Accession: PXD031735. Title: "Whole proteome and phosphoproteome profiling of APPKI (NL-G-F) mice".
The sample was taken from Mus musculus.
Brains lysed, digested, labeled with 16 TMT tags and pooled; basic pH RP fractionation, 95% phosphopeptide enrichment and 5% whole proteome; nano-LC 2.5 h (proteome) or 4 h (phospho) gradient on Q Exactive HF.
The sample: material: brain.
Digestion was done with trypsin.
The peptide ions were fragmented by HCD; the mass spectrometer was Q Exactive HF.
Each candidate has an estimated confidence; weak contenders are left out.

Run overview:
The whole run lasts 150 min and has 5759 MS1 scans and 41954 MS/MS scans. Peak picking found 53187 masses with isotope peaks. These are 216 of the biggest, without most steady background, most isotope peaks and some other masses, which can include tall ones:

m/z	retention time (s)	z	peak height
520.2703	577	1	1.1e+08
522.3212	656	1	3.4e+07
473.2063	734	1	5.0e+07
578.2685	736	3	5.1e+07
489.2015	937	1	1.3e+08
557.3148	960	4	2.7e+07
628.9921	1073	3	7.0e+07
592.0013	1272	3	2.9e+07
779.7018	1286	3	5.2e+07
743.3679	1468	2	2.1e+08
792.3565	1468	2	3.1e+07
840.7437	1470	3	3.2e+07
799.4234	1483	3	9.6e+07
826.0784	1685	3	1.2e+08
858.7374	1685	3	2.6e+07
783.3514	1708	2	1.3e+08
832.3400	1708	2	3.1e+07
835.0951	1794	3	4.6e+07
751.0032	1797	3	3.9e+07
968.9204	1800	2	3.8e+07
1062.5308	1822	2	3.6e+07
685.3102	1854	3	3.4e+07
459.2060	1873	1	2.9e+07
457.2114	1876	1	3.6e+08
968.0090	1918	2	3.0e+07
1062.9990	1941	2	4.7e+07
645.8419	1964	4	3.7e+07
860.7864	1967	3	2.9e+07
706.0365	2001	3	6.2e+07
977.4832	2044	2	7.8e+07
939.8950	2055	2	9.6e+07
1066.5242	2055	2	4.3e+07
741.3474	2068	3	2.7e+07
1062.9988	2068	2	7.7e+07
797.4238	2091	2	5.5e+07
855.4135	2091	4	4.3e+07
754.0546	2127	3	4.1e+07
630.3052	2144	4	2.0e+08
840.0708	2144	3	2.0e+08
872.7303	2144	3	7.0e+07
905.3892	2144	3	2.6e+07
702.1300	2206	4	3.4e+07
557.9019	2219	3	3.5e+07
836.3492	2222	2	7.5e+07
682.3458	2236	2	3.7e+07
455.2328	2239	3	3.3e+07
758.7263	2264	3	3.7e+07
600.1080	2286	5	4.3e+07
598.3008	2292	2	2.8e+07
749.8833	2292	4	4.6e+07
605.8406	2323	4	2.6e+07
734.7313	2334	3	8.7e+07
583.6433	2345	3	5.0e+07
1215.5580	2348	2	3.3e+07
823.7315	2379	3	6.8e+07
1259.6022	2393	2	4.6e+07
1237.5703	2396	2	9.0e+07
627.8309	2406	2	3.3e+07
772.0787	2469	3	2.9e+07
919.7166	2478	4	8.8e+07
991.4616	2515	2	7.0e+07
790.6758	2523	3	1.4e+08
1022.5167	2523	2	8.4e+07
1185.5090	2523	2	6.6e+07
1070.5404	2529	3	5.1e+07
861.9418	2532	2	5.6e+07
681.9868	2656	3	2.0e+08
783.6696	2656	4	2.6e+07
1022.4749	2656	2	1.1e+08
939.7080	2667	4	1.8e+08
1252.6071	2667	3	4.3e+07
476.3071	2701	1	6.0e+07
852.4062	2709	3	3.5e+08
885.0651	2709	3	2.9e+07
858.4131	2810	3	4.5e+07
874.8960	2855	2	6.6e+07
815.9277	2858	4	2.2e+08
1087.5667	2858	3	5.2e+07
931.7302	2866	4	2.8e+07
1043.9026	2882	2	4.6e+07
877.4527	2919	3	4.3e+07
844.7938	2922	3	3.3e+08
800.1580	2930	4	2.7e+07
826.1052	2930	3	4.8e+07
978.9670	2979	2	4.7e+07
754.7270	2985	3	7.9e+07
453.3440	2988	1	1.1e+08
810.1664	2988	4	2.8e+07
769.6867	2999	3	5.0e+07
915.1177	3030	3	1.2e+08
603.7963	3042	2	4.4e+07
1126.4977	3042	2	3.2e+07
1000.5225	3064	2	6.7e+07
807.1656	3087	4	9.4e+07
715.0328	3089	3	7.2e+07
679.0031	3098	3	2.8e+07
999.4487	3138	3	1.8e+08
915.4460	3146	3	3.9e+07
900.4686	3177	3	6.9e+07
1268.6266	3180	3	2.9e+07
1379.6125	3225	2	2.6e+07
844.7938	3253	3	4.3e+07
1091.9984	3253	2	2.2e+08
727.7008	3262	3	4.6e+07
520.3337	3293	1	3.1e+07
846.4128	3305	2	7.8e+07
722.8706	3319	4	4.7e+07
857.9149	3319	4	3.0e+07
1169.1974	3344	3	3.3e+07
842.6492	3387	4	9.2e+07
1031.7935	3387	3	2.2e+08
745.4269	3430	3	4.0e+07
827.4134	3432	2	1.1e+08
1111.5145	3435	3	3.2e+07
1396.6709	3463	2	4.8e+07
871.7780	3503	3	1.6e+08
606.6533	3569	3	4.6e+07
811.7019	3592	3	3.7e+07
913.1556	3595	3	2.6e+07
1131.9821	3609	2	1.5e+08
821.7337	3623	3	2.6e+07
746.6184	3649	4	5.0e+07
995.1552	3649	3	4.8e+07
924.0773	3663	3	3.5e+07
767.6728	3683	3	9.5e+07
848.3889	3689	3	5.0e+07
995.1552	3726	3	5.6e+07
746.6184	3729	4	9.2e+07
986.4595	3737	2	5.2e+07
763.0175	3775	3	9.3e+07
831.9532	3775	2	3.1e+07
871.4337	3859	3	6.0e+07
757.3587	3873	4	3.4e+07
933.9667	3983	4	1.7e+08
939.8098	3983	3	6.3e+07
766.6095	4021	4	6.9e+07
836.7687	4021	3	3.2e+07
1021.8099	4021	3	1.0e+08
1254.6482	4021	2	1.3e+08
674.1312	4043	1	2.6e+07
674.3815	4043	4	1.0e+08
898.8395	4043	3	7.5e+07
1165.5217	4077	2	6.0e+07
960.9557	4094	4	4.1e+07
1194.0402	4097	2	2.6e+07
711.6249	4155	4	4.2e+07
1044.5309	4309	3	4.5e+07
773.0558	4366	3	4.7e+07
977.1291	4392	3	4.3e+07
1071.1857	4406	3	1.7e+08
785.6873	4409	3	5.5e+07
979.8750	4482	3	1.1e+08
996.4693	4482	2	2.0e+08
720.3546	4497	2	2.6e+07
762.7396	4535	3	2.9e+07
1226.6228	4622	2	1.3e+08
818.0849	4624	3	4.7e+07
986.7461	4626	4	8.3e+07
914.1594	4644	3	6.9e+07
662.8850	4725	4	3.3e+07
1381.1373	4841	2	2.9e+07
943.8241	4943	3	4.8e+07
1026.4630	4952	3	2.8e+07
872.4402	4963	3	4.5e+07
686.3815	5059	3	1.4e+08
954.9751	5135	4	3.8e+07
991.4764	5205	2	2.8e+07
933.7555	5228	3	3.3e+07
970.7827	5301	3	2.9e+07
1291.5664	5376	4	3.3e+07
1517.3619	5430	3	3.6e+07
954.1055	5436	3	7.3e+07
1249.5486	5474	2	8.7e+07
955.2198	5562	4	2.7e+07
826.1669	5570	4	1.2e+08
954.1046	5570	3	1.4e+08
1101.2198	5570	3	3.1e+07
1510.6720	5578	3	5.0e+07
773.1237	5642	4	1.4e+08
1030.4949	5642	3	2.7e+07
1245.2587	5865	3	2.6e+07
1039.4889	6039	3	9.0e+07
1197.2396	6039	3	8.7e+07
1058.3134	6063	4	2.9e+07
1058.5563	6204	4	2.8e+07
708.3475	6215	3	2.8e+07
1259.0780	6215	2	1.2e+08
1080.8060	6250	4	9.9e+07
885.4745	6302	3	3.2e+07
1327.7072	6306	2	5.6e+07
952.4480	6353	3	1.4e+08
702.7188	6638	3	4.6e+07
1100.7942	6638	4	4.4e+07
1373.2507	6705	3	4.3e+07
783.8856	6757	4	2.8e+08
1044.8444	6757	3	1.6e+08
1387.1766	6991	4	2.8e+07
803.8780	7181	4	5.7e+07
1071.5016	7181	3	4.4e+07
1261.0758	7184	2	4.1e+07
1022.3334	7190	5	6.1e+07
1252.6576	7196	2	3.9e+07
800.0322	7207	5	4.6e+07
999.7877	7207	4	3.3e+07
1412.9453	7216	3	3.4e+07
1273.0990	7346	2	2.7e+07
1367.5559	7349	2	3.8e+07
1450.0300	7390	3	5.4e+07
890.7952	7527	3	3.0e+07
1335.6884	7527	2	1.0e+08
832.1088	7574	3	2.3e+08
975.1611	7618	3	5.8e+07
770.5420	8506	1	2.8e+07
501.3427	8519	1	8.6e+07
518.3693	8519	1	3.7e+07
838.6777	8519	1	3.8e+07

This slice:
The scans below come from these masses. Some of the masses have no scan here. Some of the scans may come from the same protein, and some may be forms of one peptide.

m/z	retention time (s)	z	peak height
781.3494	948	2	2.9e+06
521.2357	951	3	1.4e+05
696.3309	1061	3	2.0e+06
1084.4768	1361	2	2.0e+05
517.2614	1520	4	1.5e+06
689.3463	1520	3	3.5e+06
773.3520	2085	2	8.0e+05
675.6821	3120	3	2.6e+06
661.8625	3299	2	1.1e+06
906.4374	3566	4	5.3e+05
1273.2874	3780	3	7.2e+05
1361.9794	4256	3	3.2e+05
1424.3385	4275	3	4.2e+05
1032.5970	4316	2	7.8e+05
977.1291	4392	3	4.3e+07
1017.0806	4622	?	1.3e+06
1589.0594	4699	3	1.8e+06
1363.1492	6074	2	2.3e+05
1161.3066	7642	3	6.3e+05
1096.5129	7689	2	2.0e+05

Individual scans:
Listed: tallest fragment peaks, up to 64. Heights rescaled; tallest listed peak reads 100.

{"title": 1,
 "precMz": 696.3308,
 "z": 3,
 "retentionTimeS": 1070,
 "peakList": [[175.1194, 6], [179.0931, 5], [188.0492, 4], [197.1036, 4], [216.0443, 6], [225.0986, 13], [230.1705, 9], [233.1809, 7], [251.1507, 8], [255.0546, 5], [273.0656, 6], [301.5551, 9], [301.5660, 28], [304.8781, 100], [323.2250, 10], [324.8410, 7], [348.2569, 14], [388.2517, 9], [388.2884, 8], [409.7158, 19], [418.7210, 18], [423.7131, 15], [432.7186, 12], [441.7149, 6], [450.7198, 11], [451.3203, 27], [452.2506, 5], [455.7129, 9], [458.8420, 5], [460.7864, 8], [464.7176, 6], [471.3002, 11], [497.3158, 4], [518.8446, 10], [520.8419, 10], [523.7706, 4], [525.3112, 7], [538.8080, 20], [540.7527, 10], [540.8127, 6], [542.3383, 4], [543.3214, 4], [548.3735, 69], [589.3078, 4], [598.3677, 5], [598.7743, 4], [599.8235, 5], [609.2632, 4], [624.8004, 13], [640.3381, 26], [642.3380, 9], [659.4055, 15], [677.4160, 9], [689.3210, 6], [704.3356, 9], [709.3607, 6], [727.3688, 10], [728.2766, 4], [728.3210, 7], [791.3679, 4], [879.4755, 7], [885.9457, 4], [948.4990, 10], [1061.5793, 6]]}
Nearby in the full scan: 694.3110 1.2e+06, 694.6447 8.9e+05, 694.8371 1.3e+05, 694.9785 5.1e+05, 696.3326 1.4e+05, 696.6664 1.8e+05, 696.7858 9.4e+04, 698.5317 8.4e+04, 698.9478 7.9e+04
Interpreted peaks: {"451.3203": "y1", "548.3735": "y2", "677.4160": "y3", "879.4755": "y5", "452.2506": "b1", "589.3078": "b2", "704.3356": "b3", "791.3679": "b4", "464.7176": "b5 2+", "659.4055": "y3-H2O", "948.4990": "y6-H3PO4", "1061.5793": "y7-H3PO4", "599.8235": "y8-H3PO4 2+", "525.3112": "b2-CH4SO", "640.3381": "b3-CH4SO", "727.3688": "b4-CH4SO", "455.7129": "b5-H2O 2+"}
Proposed sequence: [TMTpro]-M[Oxidation]HDSHLS[Phospho]SDEPK[TMTpro]
Confidence: 90%
Other possibilities: [TMTpro]-M[Oxidation]HDSHLSS[Phospho]DEPK[TMTpro] (prob. 5%)
Positional isomers that this scan does not fully resolve.

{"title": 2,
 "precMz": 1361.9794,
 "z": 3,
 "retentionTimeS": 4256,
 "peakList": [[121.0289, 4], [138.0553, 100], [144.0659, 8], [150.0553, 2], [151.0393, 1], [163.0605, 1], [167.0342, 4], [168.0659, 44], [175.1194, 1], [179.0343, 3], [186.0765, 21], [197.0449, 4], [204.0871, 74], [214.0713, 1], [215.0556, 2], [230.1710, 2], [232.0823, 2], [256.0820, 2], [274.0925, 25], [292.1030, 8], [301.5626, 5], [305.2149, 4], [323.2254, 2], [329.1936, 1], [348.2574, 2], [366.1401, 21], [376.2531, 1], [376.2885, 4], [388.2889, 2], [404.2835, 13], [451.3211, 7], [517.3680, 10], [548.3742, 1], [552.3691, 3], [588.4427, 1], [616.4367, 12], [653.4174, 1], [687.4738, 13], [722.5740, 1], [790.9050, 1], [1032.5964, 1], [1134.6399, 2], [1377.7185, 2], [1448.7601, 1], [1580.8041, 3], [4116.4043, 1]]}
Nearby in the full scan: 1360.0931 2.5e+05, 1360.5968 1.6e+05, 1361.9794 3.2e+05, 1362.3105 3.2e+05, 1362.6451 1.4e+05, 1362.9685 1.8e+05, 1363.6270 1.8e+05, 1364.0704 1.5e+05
Interpreted peaks: none
Proposed sequence: no reliable match

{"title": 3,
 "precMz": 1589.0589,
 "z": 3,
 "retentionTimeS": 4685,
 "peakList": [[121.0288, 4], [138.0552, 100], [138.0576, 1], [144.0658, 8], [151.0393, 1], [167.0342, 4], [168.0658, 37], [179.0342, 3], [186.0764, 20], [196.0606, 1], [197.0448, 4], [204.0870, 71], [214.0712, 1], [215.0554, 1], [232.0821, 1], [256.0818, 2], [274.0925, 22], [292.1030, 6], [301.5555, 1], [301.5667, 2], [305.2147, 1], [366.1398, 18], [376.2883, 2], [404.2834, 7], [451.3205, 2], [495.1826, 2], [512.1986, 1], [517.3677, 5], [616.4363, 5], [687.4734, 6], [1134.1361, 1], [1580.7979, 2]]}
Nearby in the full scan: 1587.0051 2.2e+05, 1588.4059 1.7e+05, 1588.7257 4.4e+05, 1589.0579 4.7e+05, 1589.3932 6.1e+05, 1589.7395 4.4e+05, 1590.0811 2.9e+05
Interpreted peaks: none
Proposed sequence: unassigned

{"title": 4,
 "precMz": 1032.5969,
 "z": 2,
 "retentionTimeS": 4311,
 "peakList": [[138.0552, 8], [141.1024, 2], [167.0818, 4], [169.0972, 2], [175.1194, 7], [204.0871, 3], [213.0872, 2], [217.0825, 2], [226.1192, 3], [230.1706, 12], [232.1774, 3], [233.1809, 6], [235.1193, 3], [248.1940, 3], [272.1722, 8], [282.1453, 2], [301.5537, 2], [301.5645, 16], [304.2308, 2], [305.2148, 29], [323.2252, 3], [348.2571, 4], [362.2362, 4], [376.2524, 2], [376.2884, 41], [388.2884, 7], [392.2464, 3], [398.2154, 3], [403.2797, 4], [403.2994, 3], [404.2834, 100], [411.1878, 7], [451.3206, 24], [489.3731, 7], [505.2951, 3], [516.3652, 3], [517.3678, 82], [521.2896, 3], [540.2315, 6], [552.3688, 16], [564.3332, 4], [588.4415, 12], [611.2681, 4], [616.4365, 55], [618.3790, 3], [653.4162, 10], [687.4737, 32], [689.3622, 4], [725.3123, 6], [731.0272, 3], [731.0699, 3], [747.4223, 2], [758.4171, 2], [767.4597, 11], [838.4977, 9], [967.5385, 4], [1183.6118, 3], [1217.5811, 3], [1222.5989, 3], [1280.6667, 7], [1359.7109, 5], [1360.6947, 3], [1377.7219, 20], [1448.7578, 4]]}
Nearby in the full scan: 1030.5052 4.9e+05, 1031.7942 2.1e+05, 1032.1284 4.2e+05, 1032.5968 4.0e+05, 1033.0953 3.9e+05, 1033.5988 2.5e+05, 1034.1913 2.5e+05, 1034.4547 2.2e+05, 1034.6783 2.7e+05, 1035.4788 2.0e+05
Interpreted peaks: {"451.3206": "y1", "552.3688": "y2", "653.4162": "y3", "767.4597": "y4", "838.4977": "y5", "967.5385": "y6", "1183.6118": "y8", "1280.6667": "y9", "1377.7219": "y10", "689.3622": "y10 2+", "1448.7578": "y11", "404.2834": "b1", "517.3678": "b2", "616.4365": "b3", "687.4737": "b4", "1359.7109": "y10-H2O", "1360.6947": "y10-NH3", "376.2884": "a1", "489.3731": "a2", "588.4415": "a3", "141.1024": "AP-CO internal", "169.0972": "AP internal", "217.0825": "SE internal", "282.1453": "PPS internal", "411.1878": "PPSE internal", "540.2315": "PPSEE internal", "611.2681": "PPSEEA internal", "305.2148": "cleaved tag"}
Proposed sequence: [TMTpro]-VLVAPPSEEANTTK[TMTpro]
Confidence: 99%
Other possibilities: none

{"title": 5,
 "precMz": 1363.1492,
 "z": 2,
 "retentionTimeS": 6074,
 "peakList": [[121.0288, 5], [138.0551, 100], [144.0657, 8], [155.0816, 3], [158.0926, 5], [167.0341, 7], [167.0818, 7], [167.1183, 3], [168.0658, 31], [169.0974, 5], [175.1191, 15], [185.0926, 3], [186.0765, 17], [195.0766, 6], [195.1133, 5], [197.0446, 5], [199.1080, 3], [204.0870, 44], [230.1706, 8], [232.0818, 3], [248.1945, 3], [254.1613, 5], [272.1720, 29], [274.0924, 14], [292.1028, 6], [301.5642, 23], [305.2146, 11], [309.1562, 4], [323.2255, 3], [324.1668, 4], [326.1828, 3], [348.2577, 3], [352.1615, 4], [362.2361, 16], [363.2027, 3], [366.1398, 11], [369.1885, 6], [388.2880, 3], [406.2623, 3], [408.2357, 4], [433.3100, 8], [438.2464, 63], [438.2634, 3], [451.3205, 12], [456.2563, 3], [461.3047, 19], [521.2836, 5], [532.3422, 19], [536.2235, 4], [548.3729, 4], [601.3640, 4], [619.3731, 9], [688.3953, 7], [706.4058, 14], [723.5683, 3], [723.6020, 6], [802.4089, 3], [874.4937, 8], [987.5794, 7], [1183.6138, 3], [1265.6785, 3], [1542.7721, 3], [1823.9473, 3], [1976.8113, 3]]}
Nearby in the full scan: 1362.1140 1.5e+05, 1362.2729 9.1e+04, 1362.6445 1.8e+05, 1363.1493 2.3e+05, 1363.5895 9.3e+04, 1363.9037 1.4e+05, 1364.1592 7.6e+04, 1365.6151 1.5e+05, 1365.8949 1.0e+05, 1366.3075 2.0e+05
Interpreted peaks: {"175.1191": "y1", "272.1720": "y2", "536.2235": "y4", "362.2361": "b1", "461.3047": "b2", "532.3422": "b3", "619.3731": "b4", "706.4058": "b5", "874.4937": "b7", "987.5794": "b8", "158.0926": "y1-NH3", "254.1613": "y2-H2O", "438.2464": "y4-H3PO4", "601.3640": "b4-H2O", "688.3953": "b5-H2O", "433.3100": "a2", "305.2146": "cleaved tag"}
Proposed sequence: [TMTpro]-GVASSPAISFGQQSTATLT[Phospho]PS[Phospho]PR with an M+1 precursor
Confidence: 25%
Other possibilities: [TMTpro]-GVASSPAIS[Phospho]FGQQSTATLTPS[Phospho]PR with an M+1 precursor (prob. 25%); [TMTpro]-GVASSPAISFGQQS[Phospho]TATLTPS[Phospho]PR with an M+1 precursor (prob. 10%); [TMTpro]-GVASSPAISFGQQST[Phospho]ATLTPS[Phospho]PR with an M+1 precursor (prob. 5%)
Positional isomers that this scan does not fully resolve.

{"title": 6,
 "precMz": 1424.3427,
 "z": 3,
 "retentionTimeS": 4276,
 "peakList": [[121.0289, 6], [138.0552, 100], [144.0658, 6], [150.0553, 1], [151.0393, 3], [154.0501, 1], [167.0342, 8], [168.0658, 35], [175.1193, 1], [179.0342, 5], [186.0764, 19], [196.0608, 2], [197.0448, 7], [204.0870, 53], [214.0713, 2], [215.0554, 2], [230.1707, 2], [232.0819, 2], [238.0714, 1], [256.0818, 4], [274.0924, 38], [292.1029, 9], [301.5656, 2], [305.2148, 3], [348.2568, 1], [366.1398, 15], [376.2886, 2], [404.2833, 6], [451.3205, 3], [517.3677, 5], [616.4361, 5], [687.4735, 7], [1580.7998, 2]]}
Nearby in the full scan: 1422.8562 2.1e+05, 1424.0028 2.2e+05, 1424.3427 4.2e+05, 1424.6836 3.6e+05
Interpreted peaks: none
Proposed sequence: not identified

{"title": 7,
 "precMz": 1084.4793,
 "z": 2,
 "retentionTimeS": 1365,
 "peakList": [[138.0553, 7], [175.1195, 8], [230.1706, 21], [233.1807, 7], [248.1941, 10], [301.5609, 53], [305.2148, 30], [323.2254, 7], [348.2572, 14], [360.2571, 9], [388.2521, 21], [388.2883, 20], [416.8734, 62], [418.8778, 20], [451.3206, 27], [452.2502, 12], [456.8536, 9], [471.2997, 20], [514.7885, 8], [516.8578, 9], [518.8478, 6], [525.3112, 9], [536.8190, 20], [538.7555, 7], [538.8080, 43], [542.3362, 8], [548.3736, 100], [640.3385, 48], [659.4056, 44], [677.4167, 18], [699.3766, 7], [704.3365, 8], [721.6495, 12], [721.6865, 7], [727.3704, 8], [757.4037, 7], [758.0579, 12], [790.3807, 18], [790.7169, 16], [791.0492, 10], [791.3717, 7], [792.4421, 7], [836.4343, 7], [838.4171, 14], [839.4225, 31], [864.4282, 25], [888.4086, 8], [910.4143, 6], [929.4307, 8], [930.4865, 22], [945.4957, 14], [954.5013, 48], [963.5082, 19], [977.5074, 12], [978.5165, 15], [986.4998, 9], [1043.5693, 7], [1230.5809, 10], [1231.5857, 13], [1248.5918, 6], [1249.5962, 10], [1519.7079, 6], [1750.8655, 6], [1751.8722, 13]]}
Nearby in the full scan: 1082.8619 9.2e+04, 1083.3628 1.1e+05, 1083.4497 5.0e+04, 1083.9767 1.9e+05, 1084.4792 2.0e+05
Interpreted peaks: {"451.3206": "y1", "548.3736": "y2", "677.4167": "y3", "792.4421": "y4", "452.2502": "b1", "704.3365": "b3", "791.3717": "b4", "659.4056": "y3-H2O", "525.3112": "b2-CH4SO", "640.3385": "b3-CH4SO", "727.3704": "b4-CH4SO", "864.4282": "b5-CH4SO", "910.4143": "b5-H2O", "977.5074": "b6-CH4SO", "305.2148": "cleaved tag", "978.5165": "b6-CH4SO isotope"}
Proposed sequence: [TMTpro]-M[Oxidation]HDSHLS[Phospho]S[Phospho]DEPK[TMTpro] with an M+1 precursor
Confidence: 75%
Other possibilities: [TMTpro]-M[Oxidation]HDS[Phospho]HLSS[Phospho]DEPK[TMTpro] with an M+1 precursor (prob. 10%); [TMTpro]-M[Oxidation]HDS[Phospho]HLS[Phospho]SDEPK[TMTpro] with an M+1 precursor (prob. 10%)
Positional isomers that this scan does not fully resolve.

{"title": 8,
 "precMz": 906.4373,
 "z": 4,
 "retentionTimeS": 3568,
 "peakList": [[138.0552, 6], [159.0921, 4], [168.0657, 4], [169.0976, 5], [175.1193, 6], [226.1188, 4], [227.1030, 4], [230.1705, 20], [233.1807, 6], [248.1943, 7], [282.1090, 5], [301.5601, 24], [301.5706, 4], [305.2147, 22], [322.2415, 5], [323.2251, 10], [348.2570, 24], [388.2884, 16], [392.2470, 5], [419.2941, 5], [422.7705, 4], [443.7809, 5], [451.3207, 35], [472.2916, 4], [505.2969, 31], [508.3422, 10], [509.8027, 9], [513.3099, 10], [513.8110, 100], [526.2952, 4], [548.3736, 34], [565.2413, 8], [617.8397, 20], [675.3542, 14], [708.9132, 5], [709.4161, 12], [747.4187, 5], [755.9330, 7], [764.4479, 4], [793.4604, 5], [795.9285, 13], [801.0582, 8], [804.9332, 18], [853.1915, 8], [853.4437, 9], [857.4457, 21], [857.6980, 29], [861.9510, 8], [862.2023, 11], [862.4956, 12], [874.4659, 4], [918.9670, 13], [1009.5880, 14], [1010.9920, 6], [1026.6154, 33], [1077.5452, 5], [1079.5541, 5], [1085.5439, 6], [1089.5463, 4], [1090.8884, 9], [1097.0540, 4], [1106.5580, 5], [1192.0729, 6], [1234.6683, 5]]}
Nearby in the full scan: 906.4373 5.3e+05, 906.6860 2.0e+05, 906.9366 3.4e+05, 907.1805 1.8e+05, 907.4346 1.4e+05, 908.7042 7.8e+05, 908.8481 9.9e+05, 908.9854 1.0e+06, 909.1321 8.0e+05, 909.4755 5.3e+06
Interpreted peaks: {"451.3207": "y1", "508.3422": "y2", "862.4956": "y5", "509.8027": "y6 2+", "1234.6683": "y8", "617.8397": "y8 2+", "675.3542": "y9 2+", "443.7809": "b5 2+", "472.2916": "b6 2+", "1010.9920": "y16-H3PO4 2+", "1026.6154": "b7-H3PO4", "513.8110": "b7-H3PO4 2+", "804.9332": "b12-H3PO4 2+", "159.0921": "imm(W)", "305.2147": "cleaved tag"}
Proposed sequence: [TMTpro]-RAPTRGT[Phospho]PPWSDGLT[Phospho]TDDSERPQEGK[TMTpro]
Confidence: 45%
Other possibilities: [TMTpro]-RAPTRGT[Phospho]PPWSDGLTT[Phospho]DDSERPQEGK[TMTpro] (prob. 40%)
Positional isomers that this scan does not fully resolve.

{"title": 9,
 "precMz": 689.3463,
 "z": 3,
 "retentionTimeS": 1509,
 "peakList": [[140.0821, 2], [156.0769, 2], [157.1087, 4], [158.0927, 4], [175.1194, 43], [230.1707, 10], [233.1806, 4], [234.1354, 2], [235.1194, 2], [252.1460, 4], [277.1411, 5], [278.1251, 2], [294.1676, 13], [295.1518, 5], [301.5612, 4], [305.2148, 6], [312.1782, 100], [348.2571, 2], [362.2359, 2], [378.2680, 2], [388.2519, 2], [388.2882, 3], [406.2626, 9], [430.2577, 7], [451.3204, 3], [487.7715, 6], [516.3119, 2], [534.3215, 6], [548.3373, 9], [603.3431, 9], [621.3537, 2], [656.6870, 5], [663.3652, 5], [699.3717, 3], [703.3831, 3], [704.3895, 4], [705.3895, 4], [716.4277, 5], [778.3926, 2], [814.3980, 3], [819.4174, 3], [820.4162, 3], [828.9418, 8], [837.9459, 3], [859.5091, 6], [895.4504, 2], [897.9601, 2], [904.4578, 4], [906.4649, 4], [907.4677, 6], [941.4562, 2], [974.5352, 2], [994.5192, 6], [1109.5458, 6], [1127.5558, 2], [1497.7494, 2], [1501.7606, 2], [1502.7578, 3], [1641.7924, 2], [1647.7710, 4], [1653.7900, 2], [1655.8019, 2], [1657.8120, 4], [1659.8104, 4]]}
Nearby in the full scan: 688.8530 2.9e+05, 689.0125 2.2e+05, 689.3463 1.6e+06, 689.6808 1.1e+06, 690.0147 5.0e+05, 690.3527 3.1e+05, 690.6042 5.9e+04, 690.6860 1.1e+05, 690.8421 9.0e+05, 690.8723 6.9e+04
Interpreted peaks: {"175.1194": "y1", "312.1782": "y2", "859.5091": "y4", "430.2577": "y4 2+", "974.5352": "y5", "487.7715": "y5 2+", "406.2626": "b1", "534.3215": "b2", "621.3537": "b3", "820.4162": "b8 2+", "157.1087": "y1-H2O", "158.0927": "y1-NH3", "294.1676": "y2-H2O", "295.1518": "y2-NH3", "516.3119": "b2-H2O", "603.3431": "b3-H2O", "716.4277": "b4-H2O", "378.2680": "a1", "656.6870": "prec-H3PO4 3+", "548.3373": "DK[TMTpro] internal", "663.3652": "DDK[TMTpro] internal", "778.3926": "DDK[TMTpro]N[Deamidated] internal", "305.2148": "cleaved tag"}
Proposed sequence: [TMTpro]-TQSIY[Phospho]DDK[TMTpro]N[Deamidated]HR
Confidence: 50%
Other possibilities: none

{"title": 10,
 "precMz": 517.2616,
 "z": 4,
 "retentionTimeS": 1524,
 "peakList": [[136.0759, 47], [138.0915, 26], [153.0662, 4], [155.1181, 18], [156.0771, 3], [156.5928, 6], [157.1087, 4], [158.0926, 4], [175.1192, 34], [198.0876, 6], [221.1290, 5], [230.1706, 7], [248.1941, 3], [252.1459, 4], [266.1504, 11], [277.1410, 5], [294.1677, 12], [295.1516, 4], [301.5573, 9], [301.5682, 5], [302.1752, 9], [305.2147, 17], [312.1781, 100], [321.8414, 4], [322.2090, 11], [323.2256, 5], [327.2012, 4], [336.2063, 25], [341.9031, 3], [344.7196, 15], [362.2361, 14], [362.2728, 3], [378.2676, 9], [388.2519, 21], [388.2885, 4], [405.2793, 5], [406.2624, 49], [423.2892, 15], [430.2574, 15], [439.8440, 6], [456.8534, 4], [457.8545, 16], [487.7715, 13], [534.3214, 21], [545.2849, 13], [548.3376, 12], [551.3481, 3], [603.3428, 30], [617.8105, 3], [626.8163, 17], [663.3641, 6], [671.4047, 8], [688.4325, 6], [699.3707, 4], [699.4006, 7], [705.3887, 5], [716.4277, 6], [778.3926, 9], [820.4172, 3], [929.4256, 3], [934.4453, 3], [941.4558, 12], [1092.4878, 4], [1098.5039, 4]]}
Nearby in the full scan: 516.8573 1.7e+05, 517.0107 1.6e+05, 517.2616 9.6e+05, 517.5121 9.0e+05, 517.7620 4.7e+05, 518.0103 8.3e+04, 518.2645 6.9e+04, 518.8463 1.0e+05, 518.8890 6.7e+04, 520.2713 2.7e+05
Interpreted peaks: {"175.1192": "y1", "312.1781": "y2", "156.5928": "y2 2+", "430.2574": "y4 2+", "487.7715": "y5 2+", "545.2849": "y6 2+", "626.8163": "y7 2+", "406.2624": "b1", "534.3214": "b2", "1092.4878": "b6", "820.4172": "b8 2+", "157.1087": "y1-H2O", "158.0926": "y1-NH3", "294.1677": "y2-H2O", "295.1516": "y2-NH3", "617.8105": "y7-H2O 2+", "603.3428": "b3-H3PO4", "716.4277": "b4-H3PO4", "378.2676": "a1", "548.3376": "DK[TMTpro] internal", "663.3641": "DDK[TMTpro] internal", "778.3926": "DDK[TMTpro]N[Deamidated] internal", "136.0759": "imm(Y)", "305.2147": "cleaved tag"}
Proposed sequence: [TMTpro]-TQS[Phospho]IYDDK[TMTpro]N[Deamidated]HR
Confidence: 80%
Other possibilities: none

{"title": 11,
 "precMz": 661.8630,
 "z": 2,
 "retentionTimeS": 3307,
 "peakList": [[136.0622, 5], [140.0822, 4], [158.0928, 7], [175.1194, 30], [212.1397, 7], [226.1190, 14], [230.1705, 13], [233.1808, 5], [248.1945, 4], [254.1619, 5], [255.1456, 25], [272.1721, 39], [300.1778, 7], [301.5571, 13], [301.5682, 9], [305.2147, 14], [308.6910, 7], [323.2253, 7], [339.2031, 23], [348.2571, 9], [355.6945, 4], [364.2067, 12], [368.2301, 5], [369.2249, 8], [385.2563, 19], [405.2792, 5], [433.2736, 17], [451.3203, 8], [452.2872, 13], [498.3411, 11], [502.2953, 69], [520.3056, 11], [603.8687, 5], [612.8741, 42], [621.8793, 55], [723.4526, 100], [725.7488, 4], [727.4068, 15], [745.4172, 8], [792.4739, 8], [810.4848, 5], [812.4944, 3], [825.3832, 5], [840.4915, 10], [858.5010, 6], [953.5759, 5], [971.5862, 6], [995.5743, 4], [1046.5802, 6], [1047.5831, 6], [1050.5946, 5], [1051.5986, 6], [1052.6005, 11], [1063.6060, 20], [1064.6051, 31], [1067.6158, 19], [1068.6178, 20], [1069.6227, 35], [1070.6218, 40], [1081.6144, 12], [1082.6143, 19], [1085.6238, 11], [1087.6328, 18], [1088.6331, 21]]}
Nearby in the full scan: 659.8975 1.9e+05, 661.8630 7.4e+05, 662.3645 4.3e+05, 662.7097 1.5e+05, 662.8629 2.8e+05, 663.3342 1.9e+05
Interpreted peaks: {"175.1194": "y1", "272.1721": "y2", "385.2563": "y3", "498.3411": "y4", "723.4526": "y6", "433.2736": "b1", "825.3832": "b4", "158.0928": "y1-NH3", "254.1619": "y2-H2O", "255.1456": "y2-NH3", "368.2301": "y3-NH3", "792.4739": "y7-H3PO4", "502.2953": "b2-H3PO4", "727.4068": "b4-H3PO4", "840.4915": "b5-H3PO4", "953.5759": "b6-H3PO4", "405.2792": "a1", "612.8741": "prec-H3PO4 2+", "226.1190": "PQ internal", "339.2031": "PQL internal", "452.2872": "PQLL internal", "305.2147": "cleaved tag"}
Proposed sequence: [TMTpro]-QS[Phospho]PQLLPR
Confidence: 99%
Other possibilities: none

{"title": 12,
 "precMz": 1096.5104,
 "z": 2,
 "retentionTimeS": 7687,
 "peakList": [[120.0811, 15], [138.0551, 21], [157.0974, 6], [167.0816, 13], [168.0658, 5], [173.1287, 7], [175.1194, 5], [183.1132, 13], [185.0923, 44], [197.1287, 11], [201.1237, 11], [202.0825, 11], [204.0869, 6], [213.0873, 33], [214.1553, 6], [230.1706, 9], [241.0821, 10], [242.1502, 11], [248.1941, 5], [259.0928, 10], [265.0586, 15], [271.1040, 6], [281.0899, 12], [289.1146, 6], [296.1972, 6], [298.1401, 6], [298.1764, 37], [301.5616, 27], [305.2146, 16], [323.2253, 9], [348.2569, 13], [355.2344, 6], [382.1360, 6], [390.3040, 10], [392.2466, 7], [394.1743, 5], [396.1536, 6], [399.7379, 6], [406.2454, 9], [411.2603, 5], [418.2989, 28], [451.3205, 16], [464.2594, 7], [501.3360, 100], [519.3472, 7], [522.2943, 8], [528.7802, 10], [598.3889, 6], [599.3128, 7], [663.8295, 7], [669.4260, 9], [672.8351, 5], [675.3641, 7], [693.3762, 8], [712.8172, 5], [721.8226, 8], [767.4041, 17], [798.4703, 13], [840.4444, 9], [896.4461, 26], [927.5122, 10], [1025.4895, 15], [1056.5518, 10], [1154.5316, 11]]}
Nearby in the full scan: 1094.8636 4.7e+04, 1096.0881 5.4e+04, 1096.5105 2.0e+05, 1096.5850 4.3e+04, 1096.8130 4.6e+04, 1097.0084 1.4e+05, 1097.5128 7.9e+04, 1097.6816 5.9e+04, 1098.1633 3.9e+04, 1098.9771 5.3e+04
Interpreted peaks: {"396.1536": "y3", "418.2989": "b1", "599.3128": "b2", "767.4041": "b4", "896.4461": "b5", "1025.4895": "b6", "1154.5316": "b7", "185.0923": "y2-H3PO4", "265.0586": "y2-H2O", "298.1764": "y3-H3PO4", "411.2603": "y4-H3PO4", "501.3360": "b2-H3PO4", "598.3889": "b3-H3PO4", "669.4260": "b4-H3PO4", "798.4703": "b5-H3PO4", "927.5122": "b6-H3PO4", "1056.5518": "b7-H3PO4", "390.3040": "a1", "173.1287": "SL-CO internal", "183.1132": "SL-H2O internal", "201.1237": "SL internal", "202.0825": "SN internal", "214.1553": "LQ-CO internal", "241.0821": "EE-H2O internal", "242.1502": "LQ internal", "259.0928": "EE internal", "271.1040": "SNS-H2O internal", "281.0899": "LS[Phospho] internal", "289.1146": "SNS internal", "298.1401": "PAE internal", "355.2344": "LQL internal", "394.1743": "LLS[Phospho] internal", "305.2146": "cleaved tag"}
Proposed sequence: [TMTpro]-LT[Phospho]PAEEESNSLQLLS[Phospho]P
Confidence: 99%
Other possibilities: none

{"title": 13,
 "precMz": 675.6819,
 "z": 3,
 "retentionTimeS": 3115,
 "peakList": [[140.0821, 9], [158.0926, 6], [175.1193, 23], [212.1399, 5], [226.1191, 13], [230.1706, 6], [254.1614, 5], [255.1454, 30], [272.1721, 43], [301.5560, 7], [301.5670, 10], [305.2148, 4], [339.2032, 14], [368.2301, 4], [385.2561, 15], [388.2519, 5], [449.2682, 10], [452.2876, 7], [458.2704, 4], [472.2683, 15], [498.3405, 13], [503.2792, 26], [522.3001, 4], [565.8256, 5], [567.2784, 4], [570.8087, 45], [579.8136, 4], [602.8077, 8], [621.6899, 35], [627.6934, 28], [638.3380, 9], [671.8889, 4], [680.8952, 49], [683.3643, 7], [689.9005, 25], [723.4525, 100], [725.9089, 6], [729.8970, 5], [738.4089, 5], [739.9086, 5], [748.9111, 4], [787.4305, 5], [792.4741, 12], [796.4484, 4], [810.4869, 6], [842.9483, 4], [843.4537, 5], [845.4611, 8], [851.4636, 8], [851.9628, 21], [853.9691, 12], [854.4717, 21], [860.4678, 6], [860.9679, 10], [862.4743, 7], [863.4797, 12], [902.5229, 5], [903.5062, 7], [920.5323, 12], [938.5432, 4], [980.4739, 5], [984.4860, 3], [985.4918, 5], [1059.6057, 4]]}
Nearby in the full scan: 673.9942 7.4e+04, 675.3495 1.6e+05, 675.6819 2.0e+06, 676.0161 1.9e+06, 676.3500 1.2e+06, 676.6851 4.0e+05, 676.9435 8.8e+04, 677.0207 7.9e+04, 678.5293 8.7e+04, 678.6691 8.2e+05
Compared with scan 11, this peptide measures about 702.31 Da heavier. Recurring here: that scan's y1, y2, y3, y4 and y6.
Interpreted peaks: {"175.1193": "y1", "272.1721": "y2", "385.2561": "y3", "498.3405": "y4", "723.4525": "y6", "567.2784": "b2", "158.0926": "y1-NH3", "254.1614": "y2-H2O", "255.1454": "y2-NH3", "368.2301": "y3-NH3", "792.4741": "y7-H3PO4", "920.5323": "y8-H3PO4", "680.8952": "y12-H3PO4 2+", "738.4089": "y13-H3PO4 2+", "503.2792": "b2-CH4SO", "787.4305": "b5-CH4SO", "602.8077": "b8-H3PO4 2+", "226.1191": "PQ internal", "339.2032": "PQL internal", "452.2876": "PQLL internal", "305.2148": "cleaved tag"}
Proposed sequence: [TMTpro]-M[Oxidation]DGNLRQS[Phospho]PQLLPR
Confidence: 99%
Other possibilities: none

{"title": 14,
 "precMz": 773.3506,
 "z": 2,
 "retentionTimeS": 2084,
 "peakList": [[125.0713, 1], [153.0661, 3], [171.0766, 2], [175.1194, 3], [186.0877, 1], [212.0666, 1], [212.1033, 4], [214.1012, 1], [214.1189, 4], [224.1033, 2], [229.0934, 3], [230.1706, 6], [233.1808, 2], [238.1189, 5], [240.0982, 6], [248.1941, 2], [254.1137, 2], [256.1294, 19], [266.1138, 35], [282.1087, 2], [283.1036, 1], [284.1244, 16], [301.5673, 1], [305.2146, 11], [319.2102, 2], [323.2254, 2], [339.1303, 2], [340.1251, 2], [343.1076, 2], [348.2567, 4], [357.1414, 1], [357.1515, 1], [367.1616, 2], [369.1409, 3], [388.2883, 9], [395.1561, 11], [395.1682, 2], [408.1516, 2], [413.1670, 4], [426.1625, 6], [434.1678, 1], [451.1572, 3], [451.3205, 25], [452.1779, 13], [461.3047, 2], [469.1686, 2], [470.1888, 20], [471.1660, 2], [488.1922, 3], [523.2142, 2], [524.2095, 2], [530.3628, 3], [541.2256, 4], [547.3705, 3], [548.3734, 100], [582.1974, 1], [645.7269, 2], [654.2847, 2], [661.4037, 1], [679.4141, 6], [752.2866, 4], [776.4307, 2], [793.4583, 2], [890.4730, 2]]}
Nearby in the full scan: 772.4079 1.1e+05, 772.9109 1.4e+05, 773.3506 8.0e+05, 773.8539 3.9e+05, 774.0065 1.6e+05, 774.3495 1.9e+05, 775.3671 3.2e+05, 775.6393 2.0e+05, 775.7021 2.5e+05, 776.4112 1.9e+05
Interpreted peaks: {"451.3205": "y1", "548.3734": "y2", "679.4141": "y3", "793.4583": "y4", "530.3628": "y2-H2O", "661.4037": "y3-H2O", "776.4307": "y4-NH3", "890.4730": "y5-NH3", "284.1244": "b3-H3PO4", "413.1670": "b4-H3PO4", "470.1888": "b5-H3PO4", "541.2256": "b6-H3PO4", "186.0877": "AN internal", "229.0934": "NN internal", "357.1515": "GANN internal", "305.2146": "cleaved tag"}
Proposed sequence: [Acetyl]-AST[Phospho]EGANNMPK[TMTpro]
Confidence: 60%
Other possibilities: [Acetyl]-AS[Phospho]TEGANNMPK[TMTpro] (prob. 35%)
Positional isomers that this scan does not fully resolve.

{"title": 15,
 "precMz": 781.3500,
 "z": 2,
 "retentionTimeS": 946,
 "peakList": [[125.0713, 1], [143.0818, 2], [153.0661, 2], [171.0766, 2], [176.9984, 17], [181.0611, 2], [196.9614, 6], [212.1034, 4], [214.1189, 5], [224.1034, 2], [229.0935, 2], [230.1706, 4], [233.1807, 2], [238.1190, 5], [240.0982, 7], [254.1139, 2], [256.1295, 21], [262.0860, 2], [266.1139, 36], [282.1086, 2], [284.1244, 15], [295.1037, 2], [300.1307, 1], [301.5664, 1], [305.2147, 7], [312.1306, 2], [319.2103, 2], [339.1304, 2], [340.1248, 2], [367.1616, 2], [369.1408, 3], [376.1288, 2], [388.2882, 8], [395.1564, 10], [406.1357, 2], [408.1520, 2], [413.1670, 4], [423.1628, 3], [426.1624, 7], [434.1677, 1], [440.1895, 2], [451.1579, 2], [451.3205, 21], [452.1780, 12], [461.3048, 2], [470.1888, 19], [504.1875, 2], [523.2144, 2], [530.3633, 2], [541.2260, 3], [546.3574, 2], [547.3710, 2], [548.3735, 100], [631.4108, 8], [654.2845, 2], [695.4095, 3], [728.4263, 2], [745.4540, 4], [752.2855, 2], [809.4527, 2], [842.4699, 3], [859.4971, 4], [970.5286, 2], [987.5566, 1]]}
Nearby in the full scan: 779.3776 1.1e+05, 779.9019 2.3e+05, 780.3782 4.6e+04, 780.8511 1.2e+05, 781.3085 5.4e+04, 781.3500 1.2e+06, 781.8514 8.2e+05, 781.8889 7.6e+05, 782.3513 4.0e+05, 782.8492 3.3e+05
Interpreted peaks: {"451.3205": "y1", "548.3735": "y2", "695.4095": "y3", "809.4527": "y4", "530.3633": "y2-H2O", "631.4108": "y3-CH4SO", "745.4540": "y4-CH4SO", "859.4971": "y5-CH4SO", "987.5566": "y7-CH4SO", "284.1244": "b3-H3PO4", "413.1670": "b4-H3PO4", "470.1888": "b5-H3PO4", "541.2260": "b6-H3PO4", "229.0935": "NN internal", "262.0860": "NM[Oxidation] internal", "300.1307": "ANN internal", "376.1288": "NNM[Oxidation] internal", "305.2147": "cleaved tag"}
Proposed sequence: [Acetyl]-AST[Phospho]EGANNM[Oxidation]PK[TMTpro]
Confidence: 65%
Other possibilities: [Acetyl]-AS[Phospho]TEGANNM[Oxidation]PK[TMTpro] (prob. 35%)
Positional isomers that this scan does not fully resolve.

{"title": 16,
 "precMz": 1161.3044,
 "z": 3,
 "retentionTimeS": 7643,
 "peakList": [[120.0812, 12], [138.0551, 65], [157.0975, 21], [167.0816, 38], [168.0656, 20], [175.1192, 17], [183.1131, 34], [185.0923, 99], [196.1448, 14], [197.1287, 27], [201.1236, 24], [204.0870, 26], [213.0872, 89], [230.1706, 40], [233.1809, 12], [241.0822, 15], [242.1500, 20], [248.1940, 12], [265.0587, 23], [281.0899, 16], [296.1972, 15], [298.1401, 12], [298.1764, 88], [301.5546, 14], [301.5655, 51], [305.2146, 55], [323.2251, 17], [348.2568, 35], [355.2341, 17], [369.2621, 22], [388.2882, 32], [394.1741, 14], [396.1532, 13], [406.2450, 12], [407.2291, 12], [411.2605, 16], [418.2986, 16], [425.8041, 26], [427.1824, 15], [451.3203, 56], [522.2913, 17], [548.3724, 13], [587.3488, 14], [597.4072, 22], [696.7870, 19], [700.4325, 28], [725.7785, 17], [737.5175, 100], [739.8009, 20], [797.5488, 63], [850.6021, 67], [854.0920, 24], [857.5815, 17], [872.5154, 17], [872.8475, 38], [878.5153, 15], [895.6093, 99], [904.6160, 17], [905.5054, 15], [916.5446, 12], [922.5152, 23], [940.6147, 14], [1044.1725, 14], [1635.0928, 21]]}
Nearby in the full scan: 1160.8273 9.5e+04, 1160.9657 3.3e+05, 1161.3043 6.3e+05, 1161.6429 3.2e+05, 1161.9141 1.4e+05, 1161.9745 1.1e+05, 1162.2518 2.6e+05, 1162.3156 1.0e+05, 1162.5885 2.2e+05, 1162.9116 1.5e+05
Interpreted peaks: {"396.1532": "y3", "737.5175": "b1", "369.2621": "b1 2+", "850.6021": "b2", "425.8041": "b2 2+", "797.5488": "b6 2+", "854.0920": "b7 2+", "185.0923": "y2-H3PO4", "265.0587": "y2-H2O", "298.1764": "y3-H3PO4", "411.2605": "y4-H3PO4", "895.6093": "b8-H3PO4 2+", "1044.1725": "b11-H3PO4 2+", "298.1401": "PAE internal", "355.2341": "LQL internal", "394.1741": "LLS[Phospho] internal", "427.1824": "PAEE internal", "857.5815": "PTLK[TMTpro]L internal", "305.2146": "cleaved tag"}
Proposed sequence: [TMTpro]-K[TMTpro]LPTLK[TMTpro]LT[Phospho]PAEEESNSLQLLS[Phospho]P with an M+1 precursor
Confidence: 85%
Other possibilities: none

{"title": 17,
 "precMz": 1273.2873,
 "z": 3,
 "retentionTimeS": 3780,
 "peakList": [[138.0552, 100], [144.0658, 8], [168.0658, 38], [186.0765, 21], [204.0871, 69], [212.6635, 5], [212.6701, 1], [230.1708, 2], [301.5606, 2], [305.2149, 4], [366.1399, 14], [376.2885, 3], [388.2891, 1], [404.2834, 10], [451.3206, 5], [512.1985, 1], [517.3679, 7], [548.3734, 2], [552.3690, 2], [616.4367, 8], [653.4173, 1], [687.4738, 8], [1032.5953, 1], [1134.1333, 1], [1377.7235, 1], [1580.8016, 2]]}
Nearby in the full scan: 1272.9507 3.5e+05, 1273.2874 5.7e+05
Interpreted peaks: {"451.3206": "y1", "552.3690": "y2", "653.4173": "y3", "1377.7235": "y10", "404.2834": "b1", "517.3679": "b2", "616.4367": "b3", "687.4738": "b4", "376.2885": "a1", "138.0552": "ox HexNAc fragment", "144.0658": "ox HexNAc fragment", "168.0658": "ox HexNAc-2H2O", "186.0765": "ox HexNAc-H2O", "204.0871": "ox HexNAc", "366.1399": "ox HexHexNAc", "512.1985": "ox HexHexNAcFuc", "1032.5953": "Y0 2+", "1134.1333": "Y1 2+", "305.2149": "cleaved tag"}
Proposed sequence: [TMTpro]-VLVAPPSEEANTTK[TMTpro] plus an N-glycan near 1753 Da; its composition is open, taking the precursor as the M+1 isotope peak
Confidence: 90%
Other possibilities: none

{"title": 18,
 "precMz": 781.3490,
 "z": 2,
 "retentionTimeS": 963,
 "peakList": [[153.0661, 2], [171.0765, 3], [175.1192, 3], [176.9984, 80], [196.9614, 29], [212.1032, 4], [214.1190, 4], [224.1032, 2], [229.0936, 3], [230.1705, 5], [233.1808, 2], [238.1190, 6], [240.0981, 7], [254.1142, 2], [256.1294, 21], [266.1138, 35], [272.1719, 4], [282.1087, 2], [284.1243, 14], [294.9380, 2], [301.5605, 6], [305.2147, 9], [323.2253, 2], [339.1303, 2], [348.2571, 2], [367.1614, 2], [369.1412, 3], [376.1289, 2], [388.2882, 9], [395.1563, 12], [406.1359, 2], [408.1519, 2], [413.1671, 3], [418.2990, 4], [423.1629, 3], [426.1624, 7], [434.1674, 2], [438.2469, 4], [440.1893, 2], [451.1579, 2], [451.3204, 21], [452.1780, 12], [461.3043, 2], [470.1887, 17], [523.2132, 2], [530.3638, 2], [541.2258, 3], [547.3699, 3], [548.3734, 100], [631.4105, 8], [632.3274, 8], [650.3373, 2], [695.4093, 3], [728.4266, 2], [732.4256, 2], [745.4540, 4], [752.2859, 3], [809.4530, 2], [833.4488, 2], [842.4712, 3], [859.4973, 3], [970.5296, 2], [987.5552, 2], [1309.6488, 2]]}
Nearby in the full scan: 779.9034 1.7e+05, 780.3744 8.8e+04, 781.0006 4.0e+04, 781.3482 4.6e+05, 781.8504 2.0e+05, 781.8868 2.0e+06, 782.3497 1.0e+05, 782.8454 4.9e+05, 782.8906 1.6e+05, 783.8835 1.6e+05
Interpreted peaks: {"451.3204": "y1", "548.3734": "y2", "695.4093": "y3", "809.4530": "y4", "530.3638": "y2-H2O", "631.4105": "y3-CH4SO", "745.4540": "y4-CH4SO", "859.4973": "y5-CH4SO", "987.5552": "y7-CH4SO", "632.3274": "y9-H3PO4 2+", "284.1243": "b3-H3PO4", "413.1671": "b4-H3PO4", "470.1887": "b5-H3PO4", "541.2258": "b6-H3PO4", "376.1289": "NNM[Oxidation] internal", "305.2147": "cleaved tag"}
Proposed sequence: [Acetyl]-AST[Phospho]EGANNM[Oxidation]PK[TMTpro]
Confidence: 85%
Other possibilities: [Acetyl]-AS[Phospho]TEGANNM[Oxidation]PK[TMTpro] (prob. 15%)
Positional isomers that this scan does not fully resolve.

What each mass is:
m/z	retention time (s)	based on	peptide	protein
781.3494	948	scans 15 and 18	[Acetyl]-AST[Phospho]EGANNM[Oxidation]PK[TMTpro] (site uncertain)	Slc1a2
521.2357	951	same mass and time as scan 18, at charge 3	[Acetyl]-AST[Phospho]EGANNM[Oxidation]PK[TMTpro] (site uncertain)	Slc1a2
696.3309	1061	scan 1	[TMTpro]-M[Oxidation]HDSHLS[Phospho]SDEPK[TMTpro] (site uncertain)	Slc1a2
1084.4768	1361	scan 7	[TMTpro]-M[Oxidation]HDSHLS[Phospho]S[Phospho]DEPK[TMTpro] with an M+1 precursor (site uncertain)	Slc1a2
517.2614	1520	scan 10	[TMTpro]-TQS[Phospho]IYDDK[TMTpro]N[Deamidated]HR (uncertain)	Slc1a2, if the peptide is right
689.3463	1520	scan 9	[TMTpro]-TQSIY[Phospho]DDK[TMTpro]N[Deamidated]HR (uncertain)	Slc1a2, if the peptide is right
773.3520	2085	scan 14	[Acetyl]-AST[Phospho]EGANNMPK[TMTpro] (site uncertain)	Slc1a2
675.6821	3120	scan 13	[TMTpro]-M[Oxidation]DGNLRQS[Phospho]PQLLPR	Mtx3
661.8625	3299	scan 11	[TMTpro]-QS[Phospho]PQLLPR	Mtx3
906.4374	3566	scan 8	[TMTpro]-RAPTRGT[Phospho]PPWSDGLT[Phospho]TDDSERPQEGK[TMTpro] (site uncertain)	Rabl6
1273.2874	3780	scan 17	[TMTpro]-VLVAPPSEEANTTK[TMTpro], glycosylated (about 1753 Da of glycan, composition uncertain), taking the precursor as the M+1 isotope peak	Slc1a2
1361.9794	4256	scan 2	unknown	-
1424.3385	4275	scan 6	unknown	-
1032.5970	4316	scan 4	[TMTpro]-VLVAPPSEEANTTK[TMTpro]	Slc1a2
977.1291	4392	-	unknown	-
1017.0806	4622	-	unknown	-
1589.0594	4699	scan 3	unknown	-
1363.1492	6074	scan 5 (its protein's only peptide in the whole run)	[TMTpro]-GVASSPAISFGQQSTATLT[Phospho]PS[Phospho]PR with an M+1 precursor (only a guess)	Robo2, if the peptide is right (rests on one peptide)
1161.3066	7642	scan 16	[TMTpro]-K[TMTpro]LPTLK[TMTpro]LT[Phospho]PAEEESNSLQLLS[Phospho]P with an M+1 precursor	Mtx3
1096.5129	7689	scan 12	[TMTpro]-LT[Phospho]PAEEESNSLQLLS[Phospho]P	Mtx3

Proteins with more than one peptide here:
- Scans 1, 4, 7, 14, 15, 17 and 18: 3 peptides of Excitatory amino acid transporter 2 (Slc1a2, P43006). These scans cover residues 2-12, 18-29 and 195-208 of its 572 residues. Scans 9 and 10 may belong here too.
- Scans 11, 12, 13 and 16: 4 peptides of Metaxin (Mtx3, D3YTP3). These scans cover residues 277-312 of its 312 residues.